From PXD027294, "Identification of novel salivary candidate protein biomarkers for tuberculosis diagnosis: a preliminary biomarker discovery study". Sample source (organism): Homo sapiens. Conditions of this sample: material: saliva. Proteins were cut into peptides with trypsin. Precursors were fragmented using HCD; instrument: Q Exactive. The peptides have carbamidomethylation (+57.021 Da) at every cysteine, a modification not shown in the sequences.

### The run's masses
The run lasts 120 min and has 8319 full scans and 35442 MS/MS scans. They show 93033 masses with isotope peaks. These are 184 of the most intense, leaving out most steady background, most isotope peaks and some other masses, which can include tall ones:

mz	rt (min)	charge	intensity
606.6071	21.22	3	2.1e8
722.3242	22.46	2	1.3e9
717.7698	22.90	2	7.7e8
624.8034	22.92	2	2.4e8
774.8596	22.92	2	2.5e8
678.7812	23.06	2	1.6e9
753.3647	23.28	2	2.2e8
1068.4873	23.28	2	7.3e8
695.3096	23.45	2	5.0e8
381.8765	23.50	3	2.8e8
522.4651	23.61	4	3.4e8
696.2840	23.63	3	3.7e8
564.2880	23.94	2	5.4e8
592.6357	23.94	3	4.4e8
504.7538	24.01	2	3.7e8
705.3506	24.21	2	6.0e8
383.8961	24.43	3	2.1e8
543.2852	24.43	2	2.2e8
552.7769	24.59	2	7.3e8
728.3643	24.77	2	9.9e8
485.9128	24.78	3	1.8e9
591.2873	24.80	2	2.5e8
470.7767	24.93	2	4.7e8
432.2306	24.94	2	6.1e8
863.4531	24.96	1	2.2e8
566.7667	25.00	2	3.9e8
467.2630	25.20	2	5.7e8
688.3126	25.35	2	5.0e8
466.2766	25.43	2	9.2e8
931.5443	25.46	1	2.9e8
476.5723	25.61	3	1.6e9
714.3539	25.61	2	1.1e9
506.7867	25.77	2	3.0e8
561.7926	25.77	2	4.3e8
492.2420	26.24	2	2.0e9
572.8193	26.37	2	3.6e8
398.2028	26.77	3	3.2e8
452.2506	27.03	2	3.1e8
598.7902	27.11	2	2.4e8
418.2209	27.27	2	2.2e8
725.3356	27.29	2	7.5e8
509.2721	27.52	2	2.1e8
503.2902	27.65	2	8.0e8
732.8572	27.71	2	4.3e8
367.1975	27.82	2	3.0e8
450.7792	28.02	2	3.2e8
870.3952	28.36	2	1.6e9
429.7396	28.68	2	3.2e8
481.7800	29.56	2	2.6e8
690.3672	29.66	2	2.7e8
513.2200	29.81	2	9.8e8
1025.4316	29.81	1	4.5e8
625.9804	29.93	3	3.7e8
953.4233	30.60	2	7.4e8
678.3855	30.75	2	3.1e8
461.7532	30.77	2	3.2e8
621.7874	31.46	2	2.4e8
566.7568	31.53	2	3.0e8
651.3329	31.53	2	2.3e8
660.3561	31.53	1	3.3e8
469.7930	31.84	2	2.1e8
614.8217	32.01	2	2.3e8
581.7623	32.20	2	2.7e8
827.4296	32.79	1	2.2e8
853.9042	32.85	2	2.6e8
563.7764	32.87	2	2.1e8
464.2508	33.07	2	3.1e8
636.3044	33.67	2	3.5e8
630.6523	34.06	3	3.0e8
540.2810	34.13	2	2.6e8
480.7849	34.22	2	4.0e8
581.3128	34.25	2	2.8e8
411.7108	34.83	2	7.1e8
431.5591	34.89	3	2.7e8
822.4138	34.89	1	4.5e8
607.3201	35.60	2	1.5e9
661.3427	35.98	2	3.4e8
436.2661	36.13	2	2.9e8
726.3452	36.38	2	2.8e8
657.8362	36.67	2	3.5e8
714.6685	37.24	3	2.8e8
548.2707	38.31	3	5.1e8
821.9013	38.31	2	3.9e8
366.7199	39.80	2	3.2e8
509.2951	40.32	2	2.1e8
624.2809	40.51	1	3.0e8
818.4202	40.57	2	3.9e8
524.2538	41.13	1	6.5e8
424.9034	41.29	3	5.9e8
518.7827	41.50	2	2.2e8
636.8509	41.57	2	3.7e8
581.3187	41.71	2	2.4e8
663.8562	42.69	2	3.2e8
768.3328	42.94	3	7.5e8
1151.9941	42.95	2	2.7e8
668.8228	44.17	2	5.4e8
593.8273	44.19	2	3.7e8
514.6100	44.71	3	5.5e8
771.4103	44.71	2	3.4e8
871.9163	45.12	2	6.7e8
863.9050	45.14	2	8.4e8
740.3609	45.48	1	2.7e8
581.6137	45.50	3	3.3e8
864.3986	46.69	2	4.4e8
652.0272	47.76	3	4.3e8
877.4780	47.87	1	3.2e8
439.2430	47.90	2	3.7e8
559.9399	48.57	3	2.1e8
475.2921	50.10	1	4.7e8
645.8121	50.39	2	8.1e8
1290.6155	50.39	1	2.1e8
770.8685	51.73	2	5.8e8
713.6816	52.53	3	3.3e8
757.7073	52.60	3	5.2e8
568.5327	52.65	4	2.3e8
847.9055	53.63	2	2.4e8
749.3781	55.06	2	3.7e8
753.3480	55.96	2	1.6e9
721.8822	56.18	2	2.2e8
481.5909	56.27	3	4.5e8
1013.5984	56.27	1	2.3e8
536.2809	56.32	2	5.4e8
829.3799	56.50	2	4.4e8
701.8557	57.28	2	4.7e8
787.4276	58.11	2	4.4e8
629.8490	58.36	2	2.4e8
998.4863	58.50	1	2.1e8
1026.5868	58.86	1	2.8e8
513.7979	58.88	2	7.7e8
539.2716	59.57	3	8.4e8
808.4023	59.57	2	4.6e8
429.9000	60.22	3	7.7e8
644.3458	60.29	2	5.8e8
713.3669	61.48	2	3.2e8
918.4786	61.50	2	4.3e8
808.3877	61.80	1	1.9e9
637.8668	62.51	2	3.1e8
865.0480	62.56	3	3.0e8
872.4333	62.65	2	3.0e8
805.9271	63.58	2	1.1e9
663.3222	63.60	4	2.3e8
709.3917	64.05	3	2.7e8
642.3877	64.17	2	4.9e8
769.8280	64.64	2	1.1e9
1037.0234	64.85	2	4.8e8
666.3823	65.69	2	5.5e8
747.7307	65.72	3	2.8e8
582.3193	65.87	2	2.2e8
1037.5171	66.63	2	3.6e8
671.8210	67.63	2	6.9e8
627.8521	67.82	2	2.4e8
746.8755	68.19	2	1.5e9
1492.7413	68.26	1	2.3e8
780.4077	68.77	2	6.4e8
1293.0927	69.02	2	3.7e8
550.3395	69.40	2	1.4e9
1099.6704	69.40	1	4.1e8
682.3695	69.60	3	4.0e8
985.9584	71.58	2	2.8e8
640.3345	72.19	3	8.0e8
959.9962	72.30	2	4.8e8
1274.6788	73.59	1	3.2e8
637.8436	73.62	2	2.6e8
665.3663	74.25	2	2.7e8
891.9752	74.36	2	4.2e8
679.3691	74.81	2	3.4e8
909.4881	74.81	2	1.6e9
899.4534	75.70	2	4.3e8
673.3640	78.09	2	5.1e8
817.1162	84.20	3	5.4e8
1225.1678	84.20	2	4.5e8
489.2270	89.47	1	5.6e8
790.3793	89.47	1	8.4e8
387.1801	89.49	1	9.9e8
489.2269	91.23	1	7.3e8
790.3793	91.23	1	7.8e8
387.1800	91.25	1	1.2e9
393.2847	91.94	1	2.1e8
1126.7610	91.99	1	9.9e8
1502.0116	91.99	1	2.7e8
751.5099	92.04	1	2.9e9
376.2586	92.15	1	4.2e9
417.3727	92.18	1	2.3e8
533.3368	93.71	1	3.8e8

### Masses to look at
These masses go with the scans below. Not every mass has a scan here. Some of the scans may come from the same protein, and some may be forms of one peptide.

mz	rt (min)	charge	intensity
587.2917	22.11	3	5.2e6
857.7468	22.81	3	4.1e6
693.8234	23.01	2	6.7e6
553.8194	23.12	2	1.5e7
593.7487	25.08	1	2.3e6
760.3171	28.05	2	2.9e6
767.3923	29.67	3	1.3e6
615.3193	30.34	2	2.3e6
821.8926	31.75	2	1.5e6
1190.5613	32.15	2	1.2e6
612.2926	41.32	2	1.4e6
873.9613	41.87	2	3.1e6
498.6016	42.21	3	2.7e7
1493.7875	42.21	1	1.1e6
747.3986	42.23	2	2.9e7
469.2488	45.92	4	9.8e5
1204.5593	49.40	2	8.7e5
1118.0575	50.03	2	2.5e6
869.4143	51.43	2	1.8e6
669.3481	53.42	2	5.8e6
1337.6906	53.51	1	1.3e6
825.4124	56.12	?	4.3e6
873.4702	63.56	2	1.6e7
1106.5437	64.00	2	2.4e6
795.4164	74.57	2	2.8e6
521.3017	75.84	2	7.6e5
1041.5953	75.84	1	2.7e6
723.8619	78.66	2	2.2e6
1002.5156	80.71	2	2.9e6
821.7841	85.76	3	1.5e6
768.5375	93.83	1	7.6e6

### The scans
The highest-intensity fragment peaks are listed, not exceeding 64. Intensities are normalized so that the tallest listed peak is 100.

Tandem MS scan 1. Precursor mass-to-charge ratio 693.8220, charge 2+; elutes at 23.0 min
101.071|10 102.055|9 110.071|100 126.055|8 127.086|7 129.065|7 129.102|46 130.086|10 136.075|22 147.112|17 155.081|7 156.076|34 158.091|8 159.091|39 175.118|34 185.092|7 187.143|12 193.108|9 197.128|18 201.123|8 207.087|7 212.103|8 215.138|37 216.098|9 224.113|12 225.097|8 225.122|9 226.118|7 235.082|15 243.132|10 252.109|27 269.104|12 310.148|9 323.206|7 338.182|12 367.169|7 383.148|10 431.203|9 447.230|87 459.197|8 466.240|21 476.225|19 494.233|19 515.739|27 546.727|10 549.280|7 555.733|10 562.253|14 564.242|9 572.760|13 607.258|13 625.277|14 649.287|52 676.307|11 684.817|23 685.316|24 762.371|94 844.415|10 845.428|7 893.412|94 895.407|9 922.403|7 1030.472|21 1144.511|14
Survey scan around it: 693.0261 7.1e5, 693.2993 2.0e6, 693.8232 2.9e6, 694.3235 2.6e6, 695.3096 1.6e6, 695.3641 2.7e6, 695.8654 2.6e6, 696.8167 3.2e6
Peptide matches:
- ELNHMLSDTGNR (secure)
Protein: Protein S100-A16 (S100A16, Q96FQ6)
Fragment annotation: {"y1": 175.118, "y4": 447.230, "y5": 562.253, "y6": 649.287, "y7": 762.371, "y8": 893.412, "y9": 1030.472, "y9(2+)": 515.739, "y10": 1144.511, "y10(2+)": 572.760, "b2": 243.132, "b4": 494.233, "b5": 625.277, "y1-NH3": 158.091, "y10-NH3(2+)": 564.242, "b2-H2O": 225.122, "b4-H2O": 476.225, "b5-H2O": 607.258, "b8-H2O": 922.403, "a1": 102.055, "a2": 215.138, "a4": 466.240, "prec-H2O(2+)": 684.817, "prec-NH3(2+)": 685.316, "int LS": 201.123, "int NH-CO": 224.113, "int NH": 252.109, "int HM": 269.104, "int NHM": 383.148, "immonium H": 110.071}

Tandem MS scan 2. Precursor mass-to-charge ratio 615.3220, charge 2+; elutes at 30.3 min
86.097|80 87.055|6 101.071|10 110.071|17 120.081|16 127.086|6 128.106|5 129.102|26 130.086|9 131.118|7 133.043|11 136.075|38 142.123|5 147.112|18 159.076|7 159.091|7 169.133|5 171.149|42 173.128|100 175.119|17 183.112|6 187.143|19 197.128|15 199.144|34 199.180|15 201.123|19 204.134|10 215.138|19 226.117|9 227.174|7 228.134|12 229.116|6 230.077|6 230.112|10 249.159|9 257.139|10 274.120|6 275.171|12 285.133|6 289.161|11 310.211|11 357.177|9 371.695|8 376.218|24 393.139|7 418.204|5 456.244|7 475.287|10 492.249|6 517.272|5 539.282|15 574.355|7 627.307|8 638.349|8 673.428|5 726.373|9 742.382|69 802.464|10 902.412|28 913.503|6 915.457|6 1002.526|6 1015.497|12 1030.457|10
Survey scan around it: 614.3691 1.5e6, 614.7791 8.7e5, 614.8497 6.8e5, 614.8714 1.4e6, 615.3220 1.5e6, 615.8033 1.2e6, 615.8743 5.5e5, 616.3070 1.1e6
Peptide matches:
- LTICPQVENR (secure)
Protein: Protein-arginine deiminase type-1 (PADI1, Q9ULC6)
Fragment annotation: {"y1": 175.119, "y2": 289.161, "y3": 418.204, "y4": 517.272, "y6": 742.382, "y6(2+)": 371.695, "y7": 902.412, "y8": 1015.497, "b2": 215.138, "b2-H2O": 197.128, "b3-H2O": 310.211, "a2": 187.143, "int QVE": 357.177, "immonium L/I": 86.097, "immonium N": 87.055, "immonium Q": 101.071, "immonium C(cam)": 133.043}
Likely also present: VVVQEVVVTQK (2+), giving y1 147.112, b2 199.144, y2 275.171, y3 376.218, y4 475.287, y5 574.355, y7 802.464

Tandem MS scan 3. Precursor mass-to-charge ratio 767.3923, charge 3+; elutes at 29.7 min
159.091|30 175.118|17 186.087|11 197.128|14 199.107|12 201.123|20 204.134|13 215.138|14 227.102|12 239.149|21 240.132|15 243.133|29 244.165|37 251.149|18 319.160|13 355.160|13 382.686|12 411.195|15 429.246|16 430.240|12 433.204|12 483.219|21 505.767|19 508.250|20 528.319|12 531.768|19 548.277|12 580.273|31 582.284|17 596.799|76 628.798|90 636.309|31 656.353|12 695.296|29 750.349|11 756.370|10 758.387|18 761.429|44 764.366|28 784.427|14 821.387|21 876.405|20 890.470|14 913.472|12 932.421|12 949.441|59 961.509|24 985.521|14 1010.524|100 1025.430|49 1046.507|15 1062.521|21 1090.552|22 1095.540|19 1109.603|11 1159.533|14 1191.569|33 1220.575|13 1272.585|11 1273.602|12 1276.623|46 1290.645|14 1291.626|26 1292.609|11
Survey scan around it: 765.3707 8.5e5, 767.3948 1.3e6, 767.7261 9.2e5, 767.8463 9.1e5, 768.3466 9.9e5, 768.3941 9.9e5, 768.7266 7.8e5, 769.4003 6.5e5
Peptide matches:
- HLEQQQGQLEVPEQQVGQPK (secure)
Protein: Involucrin (IVL, P07476)
Fragment annotation: {"y2": 244.165, "y4": 429.246, "y5": 528.319, "y7": 784.427, "y8": 913.472, "y9": 1010.524, "y9(2+)": 505.767, "y10": 1109.603, "b2": 251.149, "b4": 508.250, "b5": 636.309, "b6": 764.366, "b6(2+)": 382.686, "b7": 821.387, "b7(2+)": 411.195, "b8": 949.441, "b9": 1062.521, "b9(2+)": 531.768, "b10": 1191.569, "b11": 1290.645, "b8-NH3": 932.421, "b11-NH3": 1273.602, "b13-NH3(2+)": 750.349, "int PEQ": 355.160, "int PEQQ": 483.219, "int PEQQV": 582.284}

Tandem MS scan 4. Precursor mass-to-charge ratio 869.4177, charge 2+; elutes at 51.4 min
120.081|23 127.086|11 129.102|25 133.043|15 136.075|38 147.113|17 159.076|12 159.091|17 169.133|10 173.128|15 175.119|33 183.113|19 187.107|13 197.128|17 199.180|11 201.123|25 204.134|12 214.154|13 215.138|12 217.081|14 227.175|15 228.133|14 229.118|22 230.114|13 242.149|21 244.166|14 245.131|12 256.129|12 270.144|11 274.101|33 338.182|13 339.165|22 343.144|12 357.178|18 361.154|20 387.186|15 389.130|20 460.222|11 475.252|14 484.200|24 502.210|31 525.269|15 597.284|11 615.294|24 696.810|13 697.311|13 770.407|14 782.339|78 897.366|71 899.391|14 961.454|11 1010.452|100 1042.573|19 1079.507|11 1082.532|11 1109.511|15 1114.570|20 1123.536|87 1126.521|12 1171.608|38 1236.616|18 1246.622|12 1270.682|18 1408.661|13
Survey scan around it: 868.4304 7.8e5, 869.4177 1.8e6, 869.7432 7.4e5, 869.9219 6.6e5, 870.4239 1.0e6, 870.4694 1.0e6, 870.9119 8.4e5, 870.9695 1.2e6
Peptide matches:
- LDTGDIIIDGGNSEYR (secure)
Protein: 6-phosphogluconate dehydrogenase, decarboxylating (PGD, P52209)
Fragment annotation: {"y1": 175.119, "y2": 338.182, "y7": 782.339, "y8": 897.366, "y9": 1010.452, "y10": 1123.536, "y11": 1236.616, "y13": 1408.661, "b2": 229.118, "b4": 387.186, "b5": 502.210, "b6": 615.294, "b5-H2O": 484.200, "b6-H2O": 597.284, "a2": 201.123, "int TG": 159.076, "int II-CO": 199.180, "int DT": 217.081, "int II": 227.175, "int DTG": 274.101, "int DTGD": 389.130, "immonium Y": 136.075}

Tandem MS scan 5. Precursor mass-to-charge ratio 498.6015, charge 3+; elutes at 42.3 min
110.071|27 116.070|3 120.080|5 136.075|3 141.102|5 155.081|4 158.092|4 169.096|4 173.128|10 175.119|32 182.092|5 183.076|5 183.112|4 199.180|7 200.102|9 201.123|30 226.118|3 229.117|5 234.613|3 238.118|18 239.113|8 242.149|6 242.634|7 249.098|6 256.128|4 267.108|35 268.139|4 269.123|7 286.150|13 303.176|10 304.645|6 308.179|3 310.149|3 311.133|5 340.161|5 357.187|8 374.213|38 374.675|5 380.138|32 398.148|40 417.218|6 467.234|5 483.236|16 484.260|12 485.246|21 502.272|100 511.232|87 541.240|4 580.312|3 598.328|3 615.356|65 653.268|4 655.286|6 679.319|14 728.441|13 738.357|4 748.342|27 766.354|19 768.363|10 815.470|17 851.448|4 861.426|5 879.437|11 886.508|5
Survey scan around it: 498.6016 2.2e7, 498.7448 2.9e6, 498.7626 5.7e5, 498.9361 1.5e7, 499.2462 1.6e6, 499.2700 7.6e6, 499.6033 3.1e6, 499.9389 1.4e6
Peptide matches:
- HEMLPASLIQAQR (secure)
Protein: 6-phosphogluconate dehydrogenase, decarboxylating (PGD, P52209)
Fragment annotation: {"y1": 175.119, "y2": 303.176, "y3": 374.213, "y4": 502.272, "y5": 615.356, "y5(2+)": 308.179, "y6": 728.441, "y7": 815.470, "y8": 886.508, "b2": 267.108, "b3": 398.148, "b4": 511.232, "b5(2+)": 304.645, "b6": 679.319, "b6(2+)": 340.161, "b7": 766.354, "b8": 879.437, "y1-NH3": 158.092, "y2-NH3": 286.150, "y3-NH3": 357.187, "y4-H2O": 484.260, "y4-NH3": 485.246, "y5-NH3": 598.328, "b2-H2O": 249.098, "b3-H2O": 380.138, "b7-H2O": 748.342, "b7-H2O(2+)": 374.675, "b8-H2O": 861.426, "a2": 239.113, "a4": 483.236, "a7": 738.357, "a8": 851.448, "int PA-CO": 141.102, "int PA": 169.096, "int SL-CO": 173.128, "int SL-H2O": 183.112, "int QA": 200.102, "int SL": 201.123, "int PAS-H2O": 238.118, "int IQ": 242.149, "int PAS": 256.128, "immonium H": 110.071}

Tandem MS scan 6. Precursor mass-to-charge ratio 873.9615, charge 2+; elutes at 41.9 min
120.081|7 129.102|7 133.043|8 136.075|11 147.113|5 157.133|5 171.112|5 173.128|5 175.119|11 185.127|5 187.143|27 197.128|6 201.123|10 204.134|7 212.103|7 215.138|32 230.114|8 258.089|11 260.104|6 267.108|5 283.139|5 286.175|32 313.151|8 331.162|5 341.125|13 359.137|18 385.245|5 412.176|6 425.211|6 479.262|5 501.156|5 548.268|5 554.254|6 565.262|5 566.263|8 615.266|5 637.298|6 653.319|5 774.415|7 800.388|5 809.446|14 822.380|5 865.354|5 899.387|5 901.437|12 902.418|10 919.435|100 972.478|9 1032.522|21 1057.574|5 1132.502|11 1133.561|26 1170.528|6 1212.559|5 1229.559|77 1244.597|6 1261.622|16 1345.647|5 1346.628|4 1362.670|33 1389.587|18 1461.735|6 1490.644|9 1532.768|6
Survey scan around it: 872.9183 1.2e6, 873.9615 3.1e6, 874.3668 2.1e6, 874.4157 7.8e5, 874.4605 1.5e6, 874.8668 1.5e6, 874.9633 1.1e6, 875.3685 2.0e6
Peptide matches:
- TIAVTQTLPNAAYNNR (secure)
Protein: Olfactomedin-4 (OLFM4, Q6UX06)
Fragment annotation: {"y1": 175.119, "y4": 566.263, "y5": 637.298, "y7": 822.380, "y8": 919.435, "y9": 1032.522, "y10": 1133.561, "y11": 1261.622, "y12": 1362.670, "y13": 1461.735, "y14": 1532.768, "b2": 215.138, "b3": 286.175, "b4": 385.245, "y8-NH3": 902.418, "y11-NH3": 1244.597, "y12-NH3": 1345.647, "b2-H2O": 197.128, "a2": 187.143, "int IA-CO": 157.133, "int AV": 171.112, "int VT-CO": 173.128, "int IA": 185.127, "int VT": 201.123, "int PN": 212.103, "int TQ": 230.114, "int PNA": 283.139, "int TQT-H2O": 313.151, "int TQT": 331.162, "immonium Y": 136.075}

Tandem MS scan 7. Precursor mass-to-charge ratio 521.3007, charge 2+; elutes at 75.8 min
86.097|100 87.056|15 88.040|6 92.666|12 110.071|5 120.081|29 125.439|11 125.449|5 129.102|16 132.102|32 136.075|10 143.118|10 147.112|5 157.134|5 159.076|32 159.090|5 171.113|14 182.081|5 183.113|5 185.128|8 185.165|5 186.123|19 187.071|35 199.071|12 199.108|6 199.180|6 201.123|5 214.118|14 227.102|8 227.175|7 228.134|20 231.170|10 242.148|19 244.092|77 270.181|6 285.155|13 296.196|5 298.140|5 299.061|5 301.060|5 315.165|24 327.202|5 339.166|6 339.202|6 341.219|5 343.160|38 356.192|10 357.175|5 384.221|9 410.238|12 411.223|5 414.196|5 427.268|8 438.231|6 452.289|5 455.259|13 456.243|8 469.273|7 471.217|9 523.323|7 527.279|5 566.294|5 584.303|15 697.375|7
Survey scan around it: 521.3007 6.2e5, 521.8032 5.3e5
Peptide matches:
- DAGVIAGLNVL (secure)
Protein: Heat shock 70 kDa protein 1A (HSPA1A, P0DMV8) (or a close relative)
Fragment annotation: {"y1": 132.102, "y2": 231.170, "b2": 187.071, "b3": 244.092, "b4": 343.160, "b5": 456.243, "b6": 527.279, "b7": 584.303, "y3-H2O": 327.202, "b5-H2O": 438.231, "b7-H2O": 566.294, "a1": 88.040, "a2": 159.076, "a4": 315.165, "int GL-CO": 143.118, "int IA-CO": 157.134, "int GL": 171.113, "int IA": 185.128, "int NV-CO": 186.123, "int NV": 214.118, "int LN": 228.134, "int IAG": 242.148, "int GVI": 270.181, "int GLN": 285.155, "int AGVI": 341.219, "int AGLN": 356.192, "int GLNV": 384.221, "immonium L/I": 86.097, "immonium N": 87.056}

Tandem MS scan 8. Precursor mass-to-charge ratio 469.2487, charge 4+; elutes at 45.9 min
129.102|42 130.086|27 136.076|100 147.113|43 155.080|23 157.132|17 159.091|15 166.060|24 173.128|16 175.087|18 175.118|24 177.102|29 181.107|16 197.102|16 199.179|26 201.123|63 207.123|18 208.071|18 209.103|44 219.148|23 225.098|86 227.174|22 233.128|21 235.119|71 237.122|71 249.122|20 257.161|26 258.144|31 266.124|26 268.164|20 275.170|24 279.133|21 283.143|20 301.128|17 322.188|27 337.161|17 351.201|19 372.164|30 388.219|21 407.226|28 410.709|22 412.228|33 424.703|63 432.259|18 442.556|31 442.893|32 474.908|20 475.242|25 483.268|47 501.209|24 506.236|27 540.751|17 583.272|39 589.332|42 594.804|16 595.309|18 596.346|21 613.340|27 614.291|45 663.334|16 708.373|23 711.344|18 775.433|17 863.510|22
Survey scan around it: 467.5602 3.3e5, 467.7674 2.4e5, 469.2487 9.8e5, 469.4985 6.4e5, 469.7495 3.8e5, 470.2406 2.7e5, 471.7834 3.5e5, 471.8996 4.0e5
Peptide matches:
- SHFELPHYPGLLAHQK (secure)
Protein: Mucin-7 (MUC7, Q8TAX7)
Fragment annotation: {"y1": 147.113, "y2": 275.170, "y3": 412.228, "y4": 483.268, "y5": 596.346, "y8": 863.510, "y8(2+)": 432.259, "b2": 225.098, "b3": 372.164, "b4": 501.209, "b5": 614.291, "b6": 711.344, "b7(2+)": 424.703, "b8(2+)": 506.236, "b10(2+)": 583.272, "y1-H2O": 129.102, "y1-NH3": 130.086, "y2-H2O": 257.161, "y2-NH3": 258.144, "a2": 197.102, "int PGL": 268.164, "int LAH": 322.188, "int AHQ": 337.161, "immonium Y": 136.076}

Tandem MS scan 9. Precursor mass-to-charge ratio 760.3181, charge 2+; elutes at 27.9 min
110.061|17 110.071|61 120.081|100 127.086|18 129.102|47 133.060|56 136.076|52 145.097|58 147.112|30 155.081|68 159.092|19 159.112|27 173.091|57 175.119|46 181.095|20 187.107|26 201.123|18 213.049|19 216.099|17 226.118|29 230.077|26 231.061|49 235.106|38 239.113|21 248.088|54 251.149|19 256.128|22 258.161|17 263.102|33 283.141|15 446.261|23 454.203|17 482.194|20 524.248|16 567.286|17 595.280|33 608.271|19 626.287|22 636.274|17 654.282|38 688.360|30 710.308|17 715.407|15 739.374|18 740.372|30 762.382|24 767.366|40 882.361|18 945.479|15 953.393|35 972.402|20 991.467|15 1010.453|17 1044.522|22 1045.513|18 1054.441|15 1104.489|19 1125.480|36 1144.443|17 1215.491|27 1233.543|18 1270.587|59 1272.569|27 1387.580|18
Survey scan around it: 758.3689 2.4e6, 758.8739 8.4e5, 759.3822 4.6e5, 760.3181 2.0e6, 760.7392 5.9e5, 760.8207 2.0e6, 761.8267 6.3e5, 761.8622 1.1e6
Peptide matches:
- ATAGDTHLGGEDFDN (secure)
Protein: Heat shock 70 kDa protein 1A (HSPA1A, P0DMV8) (or a close relative)
Fragment annotation: {"y1": 133.060, "y2": 248.088, "b2": 173.091, "b7": 654.282, "b8": 767.366, "b11": 1010.453, "b12": 1125.480, "b14": 1387.580, "y2-H2O": 230.077, "y2-NH3": 231.061, "b2-H2O": 155.081, "b3-H2O": 226.118, "b4-H2O": 283.141, "b7-H2O": 636.274, "a2": 145.097, "a7": 626.287, "a8": 739.374, "int DF-CO": 235.106, "int TH": 239.113, "int HL": 251.149, "int DF": 263.102, "immonium H": 110.071, "immonium F": 120.081}

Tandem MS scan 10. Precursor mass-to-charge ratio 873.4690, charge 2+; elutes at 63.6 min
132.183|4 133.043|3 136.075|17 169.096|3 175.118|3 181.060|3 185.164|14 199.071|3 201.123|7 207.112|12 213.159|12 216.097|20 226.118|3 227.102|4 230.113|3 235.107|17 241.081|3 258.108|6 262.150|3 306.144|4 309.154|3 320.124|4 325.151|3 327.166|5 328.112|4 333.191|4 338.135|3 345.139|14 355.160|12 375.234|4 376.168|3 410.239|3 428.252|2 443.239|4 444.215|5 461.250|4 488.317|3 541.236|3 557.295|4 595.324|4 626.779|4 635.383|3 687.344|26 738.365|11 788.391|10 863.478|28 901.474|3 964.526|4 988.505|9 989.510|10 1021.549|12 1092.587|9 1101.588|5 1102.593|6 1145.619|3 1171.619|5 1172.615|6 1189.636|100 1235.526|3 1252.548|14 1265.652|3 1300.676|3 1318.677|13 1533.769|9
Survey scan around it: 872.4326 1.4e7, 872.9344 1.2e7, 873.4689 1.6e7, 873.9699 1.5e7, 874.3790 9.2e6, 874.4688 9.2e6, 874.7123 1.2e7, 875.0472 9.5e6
Peptide matches:
- IVSQEPAGTPMFLLSR (secure)
Protein: Desmoglein-3 (DSG3, P32926)
Fragment annotation: {"y1": 175.118, "y2": 262.150, "y3": 375.234, "y4": 488.317, "y5": 635.383, "y7": 863.478, "y8": 964.526, "y9": 1021.549, "y10": 1092.587, "y11": 1189.636, "y11(2+)": 595.324, "y12": 1318.677, "y14": 1533.769, "b2": 213.159, "b4": 428.252, "b5": 557.295, "y11-H2O": 1171.619, "y11-NH3": 1172.615, "y12-H2O": 1300.676, "b4-H2O": 410.239, "a2": 185.164, "int PA": 169.096, "int LS": 201.123, "int SQ": 216.097, "int PAG": 226.118, "int EP": 227.102, "int AGT": 230.113, "int QE": 258.108, "int PAGT": 327.166, "int SQE": 345.139, "int QEP": 355.160, "int PMF": 376.168}
Likely also present: YAASSYLSLTPEQWK (2+), giving b2 235.107, b3 306.144, y2 333.191, y3 461.250, y5 687.344, y6 788.391, y7 901.474, y8 988.505, y9 1101.588

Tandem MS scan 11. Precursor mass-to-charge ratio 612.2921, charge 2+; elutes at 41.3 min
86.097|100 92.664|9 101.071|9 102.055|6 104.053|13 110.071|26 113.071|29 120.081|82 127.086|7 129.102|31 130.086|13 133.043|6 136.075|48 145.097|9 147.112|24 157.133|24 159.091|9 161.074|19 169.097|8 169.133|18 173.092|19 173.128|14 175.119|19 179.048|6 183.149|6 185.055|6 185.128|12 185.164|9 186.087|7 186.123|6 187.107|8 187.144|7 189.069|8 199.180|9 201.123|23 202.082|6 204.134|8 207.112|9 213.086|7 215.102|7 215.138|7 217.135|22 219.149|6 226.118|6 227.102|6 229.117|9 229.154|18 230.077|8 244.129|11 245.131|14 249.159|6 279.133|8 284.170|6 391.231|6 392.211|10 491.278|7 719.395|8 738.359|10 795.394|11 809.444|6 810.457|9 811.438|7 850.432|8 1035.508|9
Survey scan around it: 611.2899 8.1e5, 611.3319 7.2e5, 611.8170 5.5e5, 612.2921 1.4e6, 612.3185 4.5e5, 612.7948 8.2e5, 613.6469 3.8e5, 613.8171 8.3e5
Peptide matches:
- GMGGAMDLVSSAK (secure)
Protein: Succinyl-CoA:3-ketoacid coenzyme A transferase 1, mitochondrial (OXCT1, P55809)
Fragment annotation: {"y1": 147.112, "y4": 392.211, "y5": 491.278, "y7": 719.395, "y8": 850.432, "y11": 1035.508, "b2": 189.069, "y1-H2O": 129.102, "y1-NH3": 130.086, "y2-NH3": 201.123, "a2": 161.074, "int GGA": 186.087, "immonium L/I": 86.097, "immonium M": 104.053}

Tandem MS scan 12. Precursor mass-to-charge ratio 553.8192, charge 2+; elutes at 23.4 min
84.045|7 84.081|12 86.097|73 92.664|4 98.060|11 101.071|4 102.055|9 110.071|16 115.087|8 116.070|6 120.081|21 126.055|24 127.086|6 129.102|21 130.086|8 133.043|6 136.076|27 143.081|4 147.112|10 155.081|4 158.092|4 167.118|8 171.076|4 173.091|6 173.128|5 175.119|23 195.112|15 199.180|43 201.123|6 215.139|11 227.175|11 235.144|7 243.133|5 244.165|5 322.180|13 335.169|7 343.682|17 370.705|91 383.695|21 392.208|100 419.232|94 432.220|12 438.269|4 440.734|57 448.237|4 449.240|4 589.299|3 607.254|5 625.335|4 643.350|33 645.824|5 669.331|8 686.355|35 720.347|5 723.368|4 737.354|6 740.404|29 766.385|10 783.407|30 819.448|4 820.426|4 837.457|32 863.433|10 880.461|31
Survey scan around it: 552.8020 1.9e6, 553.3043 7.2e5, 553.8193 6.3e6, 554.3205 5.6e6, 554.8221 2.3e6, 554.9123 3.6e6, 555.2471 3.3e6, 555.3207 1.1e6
Peptide matches:
- LLPPPK[+43.0058]NER (probable)
Protein: Protein LEG1 homolog (LEG1, Q6P5S2)
Fragment annotation: {"y1": 175.119, "y4": 589.299, "y5": 686.355, "y5(2+)": 343.682, "y6": 783.407, "y6(2+)": 392.208, "y7": 880.461, "y7(2+)": 440.734, "b2": 227.175, "y1-NH3": 158.092, "y5-NH3": 669.331, "y5-NH3(2+)": 335.169, "y6-NH3": 766.385, "y6-NH3(2+)": 383.695, "y7-NH3": 863.433, "y7-NH3(2+)": 432.220, "a2": 199.180, "int PP-CO": 167.118, "int PP": 195.112, "immonium E-H2O": 84.045, "immonium L/I": 86.097, "immonium E": 102.055}

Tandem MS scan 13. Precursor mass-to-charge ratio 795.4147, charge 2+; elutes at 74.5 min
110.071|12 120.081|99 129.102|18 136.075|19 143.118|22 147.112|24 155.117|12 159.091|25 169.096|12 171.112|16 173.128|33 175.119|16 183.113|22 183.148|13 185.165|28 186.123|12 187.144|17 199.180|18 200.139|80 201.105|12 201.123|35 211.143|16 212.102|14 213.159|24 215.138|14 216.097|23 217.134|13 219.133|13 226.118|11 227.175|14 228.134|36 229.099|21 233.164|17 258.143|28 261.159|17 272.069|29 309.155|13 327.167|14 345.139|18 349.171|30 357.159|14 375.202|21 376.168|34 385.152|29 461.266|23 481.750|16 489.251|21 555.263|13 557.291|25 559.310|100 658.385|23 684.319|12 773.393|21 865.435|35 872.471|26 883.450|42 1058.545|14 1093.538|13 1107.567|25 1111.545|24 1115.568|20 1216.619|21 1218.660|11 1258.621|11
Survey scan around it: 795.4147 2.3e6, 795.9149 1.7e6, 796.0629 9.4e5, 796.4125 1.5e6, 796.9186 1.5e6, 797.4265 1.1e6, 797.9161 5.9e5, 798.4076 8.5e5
Peptide matches:
- IVSQEPAGTPMFLLS (secure)
Protein: Desmoglein-3 (DSG3, P32926)
Fragment annotation: {"y2": 219.133, "b2": 213.159, "b5": 557.291, "b9": 883.450, "b11": 1111.545, "b12": 1258.621, "y2-H2O": 201.123, "b11-H2O": 1093.538, "a2": 185.165, "int PAG": 226.118, "int PAGT": 327.167, "int SQE": 345.139, "int PMF": 376.168, "int PMFL": 489.251, "immonium F": 120.081}

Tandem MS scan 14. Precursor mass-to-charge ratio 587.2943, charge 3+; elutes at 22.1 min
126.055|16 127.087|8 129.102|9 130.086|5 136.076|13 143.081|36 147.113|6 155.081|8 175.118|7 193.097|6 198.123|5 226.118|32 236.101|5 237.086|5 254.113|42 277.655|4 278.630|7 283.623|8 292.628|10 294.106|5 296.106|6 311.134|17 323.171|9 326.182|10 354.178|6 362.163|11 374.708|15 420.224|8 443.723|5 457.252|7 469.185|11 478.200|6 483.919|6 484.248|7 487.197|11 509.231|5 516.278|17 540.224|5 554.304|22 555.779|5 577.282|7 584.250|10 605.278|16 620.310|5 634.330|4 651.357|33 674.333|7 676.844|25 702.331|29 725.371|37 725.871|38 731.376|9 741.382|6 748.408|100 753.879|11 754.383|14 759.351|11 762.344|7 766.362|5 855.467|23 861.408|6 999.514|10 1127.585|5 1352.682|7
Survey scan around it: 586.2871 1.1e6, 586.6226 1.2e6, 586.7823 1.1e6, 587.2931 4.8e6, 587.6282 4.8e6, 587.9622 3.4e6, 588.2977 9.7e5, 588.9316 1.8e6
Peptide matches:
- KEGDGEAKSAKPGDDVR at M+1 (outside chance)
Protein: Succinyl-CoA:3-ketoacid coenzyme A transferase 1, mitochondrial (OXCT1, P55809), if the peptide is right
Fragment annotation: {"y1": 175.118, "y8-H2O(2+)": 420.224}

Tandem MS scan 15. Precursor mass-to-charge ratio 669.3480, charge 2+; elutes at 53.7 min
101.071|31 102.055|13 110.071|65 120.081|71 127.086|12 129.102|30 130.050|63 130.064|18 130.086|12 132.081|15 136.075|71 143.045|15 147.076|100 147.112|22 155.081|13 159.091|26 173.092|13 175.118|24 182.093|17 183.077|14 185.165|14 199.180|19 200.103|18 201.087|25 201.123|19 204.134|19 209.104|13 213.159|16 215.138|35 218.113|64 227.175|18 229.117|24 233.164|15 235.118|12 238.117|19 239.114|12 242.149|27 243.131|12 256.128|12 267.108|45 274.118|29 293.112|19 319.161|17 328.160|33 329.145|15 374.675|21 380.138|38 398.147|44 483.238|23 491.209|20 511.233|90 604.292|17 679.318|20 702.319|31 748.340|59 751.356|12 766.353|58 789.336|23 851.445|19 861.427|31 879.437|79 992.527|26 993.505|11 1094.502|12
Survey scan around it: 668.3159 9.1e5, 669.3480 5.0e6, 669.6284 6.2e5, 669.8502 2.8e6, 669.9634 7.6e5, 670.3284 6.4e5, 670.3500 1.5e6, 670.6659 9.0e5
Compared with scan 5, the neutral mass is about 156.10 Da lighter. The peaks in common include that scan's b2, b3, b4, b6, b7 and b8. Moved by the same mass: that scan's y2 to 147.076 (y1 here), y3 to 218.113 (y2 here).
Peptide matches:
- HEMLPASLIQAQ (secure)
Protein: 6-phosphogluconate dehydrogenase, decarboxylating (PGD, P52209)
Fragment annotation: {"y1": 147.076, "y2": 218.113, "b2": 267.108, "b3": 398.147, "b4": 511.233, "b6": 679.318, "b7": 766.353, "b8": 879.437, "b9": 992.527, "y1-NH3": 130.050, "y2-H2O": 200.103, "y2-NH3": 201.087, "y3-H2O": 328.160, "y3-NH3": 329.145, "b3-H2O": 380.138, "b7-H2O": 748.340, "b7-H2O(2+)": 374.675, "b8-H2O": 861.427, "a2": 239.114, "a4": 483.238, "a8": 851.445, "int LI-CO": 199.180, "int SL": 201.123, "int LI": 227.175, "int PAS-H2O": 238.117, "int IQ": 242.149, "int PAS": 256.128, "immonium Q": 101.071, "immonium E": 102.055, "immonium H": 110.071}

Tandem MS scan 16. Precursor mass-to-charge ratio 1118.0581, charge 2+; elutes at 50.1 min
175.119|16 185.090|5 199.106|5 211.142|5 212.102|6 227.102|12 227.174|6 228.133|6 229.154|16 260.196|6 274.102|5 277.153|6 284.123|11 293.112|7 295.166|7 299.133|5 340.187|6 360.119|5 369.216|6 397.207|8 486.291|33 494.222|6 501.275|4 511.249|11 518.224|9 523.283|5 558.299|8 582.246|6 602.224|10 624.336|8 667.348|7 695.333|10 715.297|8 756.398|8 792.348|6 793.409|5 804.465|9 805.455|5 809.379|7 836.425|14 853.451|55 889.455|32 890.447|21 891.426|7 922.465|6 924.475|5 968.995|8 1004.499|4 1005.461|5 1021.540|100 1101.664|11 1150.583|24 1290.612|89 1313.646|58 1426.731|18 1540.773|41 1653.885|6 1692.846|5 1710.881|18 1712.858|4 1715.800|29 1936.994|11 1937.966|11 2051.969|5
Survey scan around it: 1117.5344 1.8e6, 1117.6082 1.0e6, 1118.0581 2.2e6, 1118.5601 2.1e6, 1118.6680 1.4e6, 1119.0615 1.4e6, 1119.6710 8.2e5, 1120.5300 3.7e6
Peptide matches:
- SPNPEGINIYEPAPPTGPTQR (secure)
Protein: F-box only protein 50 (NCCRP1, Q6ZVX7)
Fragment annotation: {"y1": 175.119, "y4": 501.275, "y5": 558.299, "y7": 756.398, "y8": 853.451, "y10": 1021.540, "y11": 1150.583, "y12": 1313.646, "y13": 1426.731, "y14": 1540.773, "y16": 1710.881, "y18": 1936.994, "y18(2+)": 968.995, "b2": 185.090, "b3": 299.133, "b6": 582.246, "b7": 695.333, "b8": 809.379, "b9": 922.465, "y8-NH3": 836.425, "y16-H2O": 1692.846, "b8-NH3": 792.348, "int PT": 199.106, "int PN": 212.102, "int PE": 227.102, "int IN": 228.133, "int IY": 277.153, "int PEG": 284.123, "int YE": 293.112, "int PEGI": 397.207, "int PEGIN": 511.249, "int PEGINI": 624.336}

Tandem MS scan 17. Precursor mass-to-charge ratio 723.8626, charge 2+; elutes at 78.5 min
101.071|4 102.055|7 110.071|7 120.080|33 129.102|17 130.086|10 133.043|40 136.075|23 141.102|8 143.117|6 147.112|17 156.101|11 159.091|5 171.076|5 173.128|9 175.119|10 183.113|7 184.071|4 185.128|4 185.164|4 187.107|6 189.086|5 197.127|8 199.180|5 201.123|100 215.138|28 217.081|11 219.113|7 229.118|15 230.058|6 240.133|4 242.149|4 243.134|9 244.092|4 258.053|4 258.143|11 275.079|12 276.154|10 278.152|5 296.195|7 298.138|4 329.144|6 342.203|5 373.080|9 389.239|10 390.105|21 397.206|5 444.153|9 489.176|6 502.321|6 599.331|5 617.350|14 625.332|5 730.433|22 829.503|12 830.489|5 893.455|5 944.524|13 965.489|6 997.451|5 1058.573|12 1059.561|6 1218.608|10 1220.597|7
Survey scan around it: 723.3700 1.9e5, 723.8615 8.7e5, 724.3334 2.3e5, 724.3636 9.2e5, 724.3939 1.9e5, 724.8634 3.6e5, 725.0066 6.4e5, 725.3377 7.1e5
Peptide matches:
- DICNDVLS[+27.9949]LLEK (probable)
Protein: 14-3-3 protein zeta/delta (YWHAZ, P63104)
Fragment annotation: {"y1": 147.112, "y2": 276.154, "y3": 389.239, "y4": 502.321, "y5": 617.350, "y6": 730.433, "y7": 829.503, "y8": 944.524, "y9": 1058.573, "y10": 1218.608, "b2": 229.118, "y1-H2O": 129.102, "y1-NH3": 130.086, "y2-H2O": 258.143, "a2": 201.123, "int NDV": 329.144, "int LS[+27.9949]L": 342.203, "int CND": 390.105, "int CNDV": 489.176, "immonium E": 102.055, "immonium C(cam)": 133.043}

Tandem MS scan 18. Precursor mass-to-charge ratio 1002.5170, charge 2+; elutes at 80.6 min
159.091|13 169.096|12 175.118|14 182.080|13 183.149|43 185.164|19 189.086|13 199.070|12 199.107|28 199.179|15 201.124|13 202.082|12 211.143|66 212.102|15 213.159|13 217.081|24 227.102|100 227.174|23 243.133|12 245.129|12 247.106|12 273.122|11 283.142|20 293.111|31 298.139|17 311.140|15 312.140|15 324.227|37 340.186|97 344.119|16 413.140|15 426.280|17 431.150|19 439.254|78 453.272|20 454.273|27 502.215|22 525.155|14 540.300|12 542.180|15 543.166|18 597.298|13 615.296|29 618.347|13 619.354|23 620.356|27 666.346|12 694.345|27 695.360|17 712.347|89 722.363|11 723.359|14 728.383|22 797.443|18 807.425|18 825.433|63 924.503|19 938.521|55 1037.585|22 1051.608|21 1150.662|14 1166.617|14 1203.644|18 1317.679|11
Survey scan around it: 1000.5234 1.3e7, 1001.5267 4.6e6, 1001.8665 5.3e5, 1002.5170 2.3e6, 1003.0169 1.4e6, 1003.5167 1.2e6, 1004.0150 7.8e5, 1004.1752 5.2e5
Peptide matches:
- LVPLLDTGDIIIDGGNSEY (favoured)
Protein: 6-phosphogluconate dehydrogenase, decarboxylating (PGD, P52209), if the peptide is right
Fragment annotation: {"y1": 182.080, "b2": 213.159, "b9": 924.503, "b10": 1037.585, "b11": 1150.662, "y2-H2O": 293.111, "a2": 185.164}

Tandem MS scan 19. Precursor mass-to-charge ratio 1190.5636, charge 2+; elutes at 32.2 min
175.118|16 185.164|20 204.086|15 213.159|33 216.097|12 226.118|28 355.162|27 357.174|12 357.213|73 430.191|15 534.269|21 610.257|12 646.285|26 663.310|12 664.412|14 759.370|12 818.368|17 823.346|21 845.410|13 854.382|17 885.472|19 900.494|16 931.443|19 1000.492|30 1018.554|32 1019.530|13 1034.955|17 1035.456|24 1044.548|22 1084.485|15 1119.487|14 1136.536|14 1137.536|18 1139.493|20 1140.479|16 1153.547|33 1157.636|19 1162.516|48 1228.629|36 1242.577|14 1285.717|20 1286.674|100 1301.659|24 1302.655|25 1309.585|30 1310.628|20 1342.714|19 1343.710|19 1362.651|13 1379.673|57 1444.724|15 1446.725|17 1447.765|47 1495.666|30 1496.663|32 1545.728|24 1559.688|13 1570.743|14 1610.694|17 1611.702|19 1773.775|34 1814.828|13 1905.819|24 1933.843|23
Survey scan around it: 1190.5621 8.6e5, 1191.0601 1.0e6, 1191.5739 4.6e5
Peptide matches:
- LVVSGADKDGEGLSTQCECNIK (probable)
Protein: Desmoglein-3 (DSG3, P32926)
Fragment annotation: {"y4": 534.269, "y5": 663.310, "y6": 823.346, "y9": 1139.493, "y11": 1309.585, "y13": 1495.666, "y14": 1610.694, "y19(2+)": 1034.955, "y20(2+)": 1084.485, "b2": 213.159, "b9": 885.472, "y3-NH3": 357.213, "y5-NH3": 646.285, "a2": 185.164, "int SGA": 216.097, "int ADKD": 430.191, "y19(2+) isotope": 1035.456, "y13 isotope": 1496.663, "y14 isotope": 1611.702}

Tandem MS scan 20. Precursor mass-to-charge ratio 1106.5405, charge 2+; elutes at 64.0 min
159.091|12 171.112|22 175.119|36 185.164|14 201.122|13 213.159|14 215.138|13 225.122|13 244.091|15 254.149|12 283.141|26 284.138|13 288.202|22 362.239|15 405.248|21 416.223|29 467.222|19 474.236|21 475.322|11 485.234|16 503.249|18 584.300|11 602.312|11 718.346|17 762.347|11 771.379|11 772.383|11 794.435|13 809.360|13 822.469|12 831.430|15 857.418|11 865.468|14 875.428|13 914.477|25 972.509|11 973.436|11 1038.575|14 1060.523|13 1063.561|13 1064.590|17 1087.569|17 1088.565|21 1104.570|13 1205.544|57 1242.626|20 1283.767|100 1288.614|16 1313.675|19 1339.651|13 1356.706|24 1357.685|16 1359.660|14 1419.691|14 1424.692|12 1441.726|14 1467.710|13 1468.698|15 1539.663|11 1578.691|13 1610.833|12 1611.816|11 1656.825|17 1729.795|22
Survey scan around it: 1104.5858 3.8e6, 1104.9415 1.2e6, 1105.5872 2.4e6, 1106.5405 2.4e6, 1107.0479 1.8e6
Peptide matches: unknown

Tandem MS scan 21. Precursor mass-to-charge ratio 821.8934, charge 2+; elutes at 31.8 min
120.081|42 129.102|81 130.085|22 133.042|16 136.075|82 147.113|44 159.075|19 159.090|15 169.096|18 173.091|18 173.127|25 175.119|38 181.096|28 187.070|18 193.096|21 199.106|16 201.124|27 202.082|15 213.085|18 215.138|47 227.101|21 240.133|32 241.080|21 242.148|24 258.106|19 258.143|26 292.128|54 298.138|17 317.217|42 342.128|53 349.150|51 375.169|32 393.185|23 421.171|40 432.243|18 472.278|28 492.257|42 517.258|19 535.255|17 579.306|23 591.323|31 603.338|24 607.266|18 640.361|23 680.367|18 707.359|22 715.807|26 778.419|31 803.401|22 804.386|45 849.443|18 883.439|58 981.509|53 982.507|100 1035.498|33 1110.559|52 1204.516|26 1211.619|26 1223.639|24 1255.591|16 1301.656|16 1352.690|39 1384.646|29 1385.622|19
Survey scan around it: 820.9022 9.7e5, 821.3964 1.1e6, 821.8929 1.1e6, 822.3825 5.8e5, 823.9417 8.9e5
Peptide matches:
- KEEGYGEAAQFDGLK at M+1 (secure)
Protein: Protein-arginine deiminase type-1 (PADI1, Q9ULC6)
Fragment annotation: {"y1": 147.113, "y3": 317.217, "y4": 432.243, "y5": 579.306, "y6": 707.359, "y7": 778.419, "y8": 849.443, "y10": 1035.498, "y12": 1255.591, "y13": 1384.646, "b2": 258.143, "b5": 607.266, "y1-H2O": 129.102, "y1-NH3": 130.085, "b2-H2O": 240.133, "int GEA": 258.106, "int YGEA": 421.171, "immonium F": 120.081, "immonium Y": 136.075}

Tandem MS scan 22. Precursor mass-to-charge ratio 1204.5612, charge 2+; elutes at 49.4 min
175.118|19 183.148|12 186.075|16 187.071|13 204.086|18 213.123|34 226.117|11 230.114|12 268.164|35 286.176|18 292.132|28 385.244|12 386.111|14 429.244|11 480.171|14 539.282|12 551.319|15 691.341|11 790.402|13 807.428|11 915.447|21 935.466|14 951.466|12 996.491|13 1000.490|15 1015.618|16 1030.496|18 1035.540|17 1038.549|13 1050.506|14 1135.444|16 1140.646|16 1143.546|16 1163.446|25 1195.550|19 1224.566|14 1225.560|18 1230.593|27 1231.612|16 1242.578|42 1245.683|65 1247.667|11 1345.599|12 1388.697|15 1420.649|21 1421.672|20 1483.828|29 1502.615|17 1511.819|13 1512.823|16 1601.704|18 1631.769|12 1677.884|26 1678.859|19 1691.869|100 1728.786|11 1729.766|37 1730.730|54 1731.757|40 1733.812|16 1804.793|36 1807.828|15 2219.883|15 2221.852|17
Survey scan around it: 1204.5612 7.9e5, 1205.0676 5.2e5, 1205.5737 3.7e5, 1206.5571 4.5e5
Peptide matches:
- DSGYGIESCGHPIEVQQTGFVK (probable)
Protein: Desmoglein-3 (DSG3, P32926)
Fragment annotation: {"y5": 551.319, "y7": 807.428, "y9": 1035.540, "y11": 1245.683, "b5": 480.171, "b11": 1163.446, "b14": 1502.615, "b15": 1601.704, "b16": 1729.766, "y7-NH3": 790.402, "a11": 1135.444, "prec-H2O(2+)": 1195.550}

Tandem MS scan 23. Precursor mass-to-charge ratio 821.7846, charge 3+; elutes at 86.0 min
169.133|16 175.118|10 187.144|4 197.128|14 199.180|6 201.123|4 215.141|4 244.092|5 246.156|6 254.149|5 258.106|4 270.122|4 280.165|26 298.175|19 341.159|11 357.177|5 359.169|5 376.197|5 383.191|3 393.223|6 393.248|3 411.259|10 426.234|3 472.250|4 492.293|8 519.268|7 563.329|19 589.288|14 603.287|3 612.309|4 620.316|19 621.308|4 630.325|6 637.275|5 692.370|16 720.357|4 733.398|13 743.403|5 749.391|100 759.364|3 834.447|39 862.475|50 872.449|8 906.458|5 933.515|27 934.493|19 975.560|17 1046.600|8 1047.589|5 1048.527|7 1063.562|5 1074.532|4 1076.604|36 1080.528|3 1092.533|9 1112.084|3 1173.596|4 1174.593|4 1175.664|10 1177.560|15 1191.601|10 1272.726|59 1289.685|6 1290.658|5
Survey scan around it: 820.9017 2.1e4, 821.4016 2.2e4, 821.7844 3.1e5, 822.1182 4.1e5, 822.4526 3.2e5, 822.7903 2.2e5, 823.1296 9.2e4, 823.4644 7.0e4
Peptide matches:
- WTAISALEYGVPVTLIGEAVFAR (secure)
Protein: 6-phosphogluconate dehydrogenase, decarboxylating (PGD, P52209)
Fragment annotation: {"y1": 175.118, "y2": 246.156, "y3": 393.223, "y4": 492.293, "y5": 563.329, "y6": 692.370, "y7": 749.391, "y8": 862.475, "y9": 975.560, "y10": 1076.604, "y11": 1175.664, "y12": 1272.726, "b3": 359.169, "b4": 472.250, "b6": 630.325, "b7": 743.403, "b8": 872.449, "b10": 1092.533, "b11": 1191.601, "y3-NH3": 376.197, "b2-H2O": 270.122, "b3-H2O": 341.159, "b6-H2O": 612.309, "b11-H2O": 1173.596, "int VP-CO": 169.133, "int VP": 197.128, "int IS": 201.123, "int GVP": 254.149, "int GEA": 258.106, "int PVT-H2O": 280.165, "int PVT": 298.175, "int GEAV": 357.177, "int PVTL": 411.259, "b11-H2O isotope": 1174.593}

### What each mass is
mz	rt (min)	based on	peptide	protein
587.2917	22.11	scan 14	KEGDGEAKSAKPGDDVR at M+1 (only a guess)	OXCT1, if the peptide is right
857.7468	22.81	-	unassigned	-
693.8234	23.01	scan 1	ELNHMLSDTGNR	S100A16
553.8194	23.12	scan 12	LLPPPK[+43.0058]NER	LEG1
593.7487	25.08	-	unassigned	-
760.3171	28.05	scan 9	ATAGDTHLGGEDFDN	HSPA1A (or a close relative)
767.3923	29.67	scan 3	HLEQQQGQLEVPEQQVGQPK	IVL
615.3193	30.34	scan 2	LTICPQVENR	PADI1
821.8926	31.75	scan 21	KEEGYGEAAQFDGLK at M+1	PADI1
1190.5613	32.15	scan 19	LVVSGADKDGEGLSTQCECNIK	DSG3
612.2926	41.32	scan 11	GMGGAMDLVSSAK	OXCT1
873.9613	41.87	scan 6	TIAVTQTLPNAAYNNR	OLFM4
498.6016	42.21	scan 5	HEMLPASLIQAQR	PGD
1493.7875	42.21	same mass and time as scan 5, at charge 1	HEMLPASLIQAQR	PGD
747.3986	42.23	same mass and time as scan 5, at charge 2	HEMLPASLIQAQR	PGD
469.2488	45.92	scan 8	SHFELPHYPGLLAHQK	MUC7
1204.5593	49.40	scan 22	DSGYGIESCGHPIEVQQTGFVK	DSG3
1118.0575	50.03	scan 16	SPNPEGINIYEPAPPTGPTQR	NCCRP1
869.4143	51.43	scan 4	LDTGDIIIDGGNSEYR	PGD
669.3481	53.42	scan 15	HEMLPASLIQAQ	PGD
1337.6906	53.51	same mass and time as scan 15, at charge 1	HEMLPASLIQAQ	PGD
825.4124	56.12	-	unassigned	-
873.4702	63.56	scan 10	IVSQEPAGTPMFLLSR	DSG3
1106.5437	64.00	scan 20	unassigned	-
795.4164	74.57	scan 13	IVSQEPAGTPMFLLS	DSG3
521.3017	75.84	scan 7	DAGVIAGLNVL	HSPA1A (or a close relative)
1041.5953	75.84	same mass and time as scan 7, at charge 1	DAGVIAGLNVL	HSPA1A (or a close relative)
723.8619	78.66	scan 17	DICNDVLS[+27.9949]LLEK	YWHAZ
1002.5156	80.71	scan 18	LVPLLDTGDIIIDGGNSEY (uncertain)	PGD, if the peptide is right
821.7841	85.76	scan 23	WTAISALEYGVPVTLIGEAVFAR	PGD
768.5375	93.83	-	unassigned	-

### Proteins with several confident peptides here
- Scans 2 and 21: 2 peptides of Protein-arginine deiminase type-1 (PADI1, Q9ULC6). These scans cover residues 336-345 and 506-520 of its 663 residues.
- Scans 4, 5, 15 and 23: 4 peptides of 6-phosphogluconate dehydrogenase, decarboxylating (PGD, P52209). These scans cover residues 92-107, 266-288 and 435-447 of its 483 residues. Scan 18 may belong here too.
- Scans 7 and 9: 2 peptides of Heat shock 70 kDa protein 1A (HSPA1A, P0DMV8). These scans cover residues 160-170 and 221-235 of its 641 residues. Each could also come from a close relative.
- Scans 10, 13, 19 and 22: 4 peptides of Desmoglein-3 (DSG3, P32926). These scans cover residues 198-213, 235-256 and 876-897 of its 999 residues.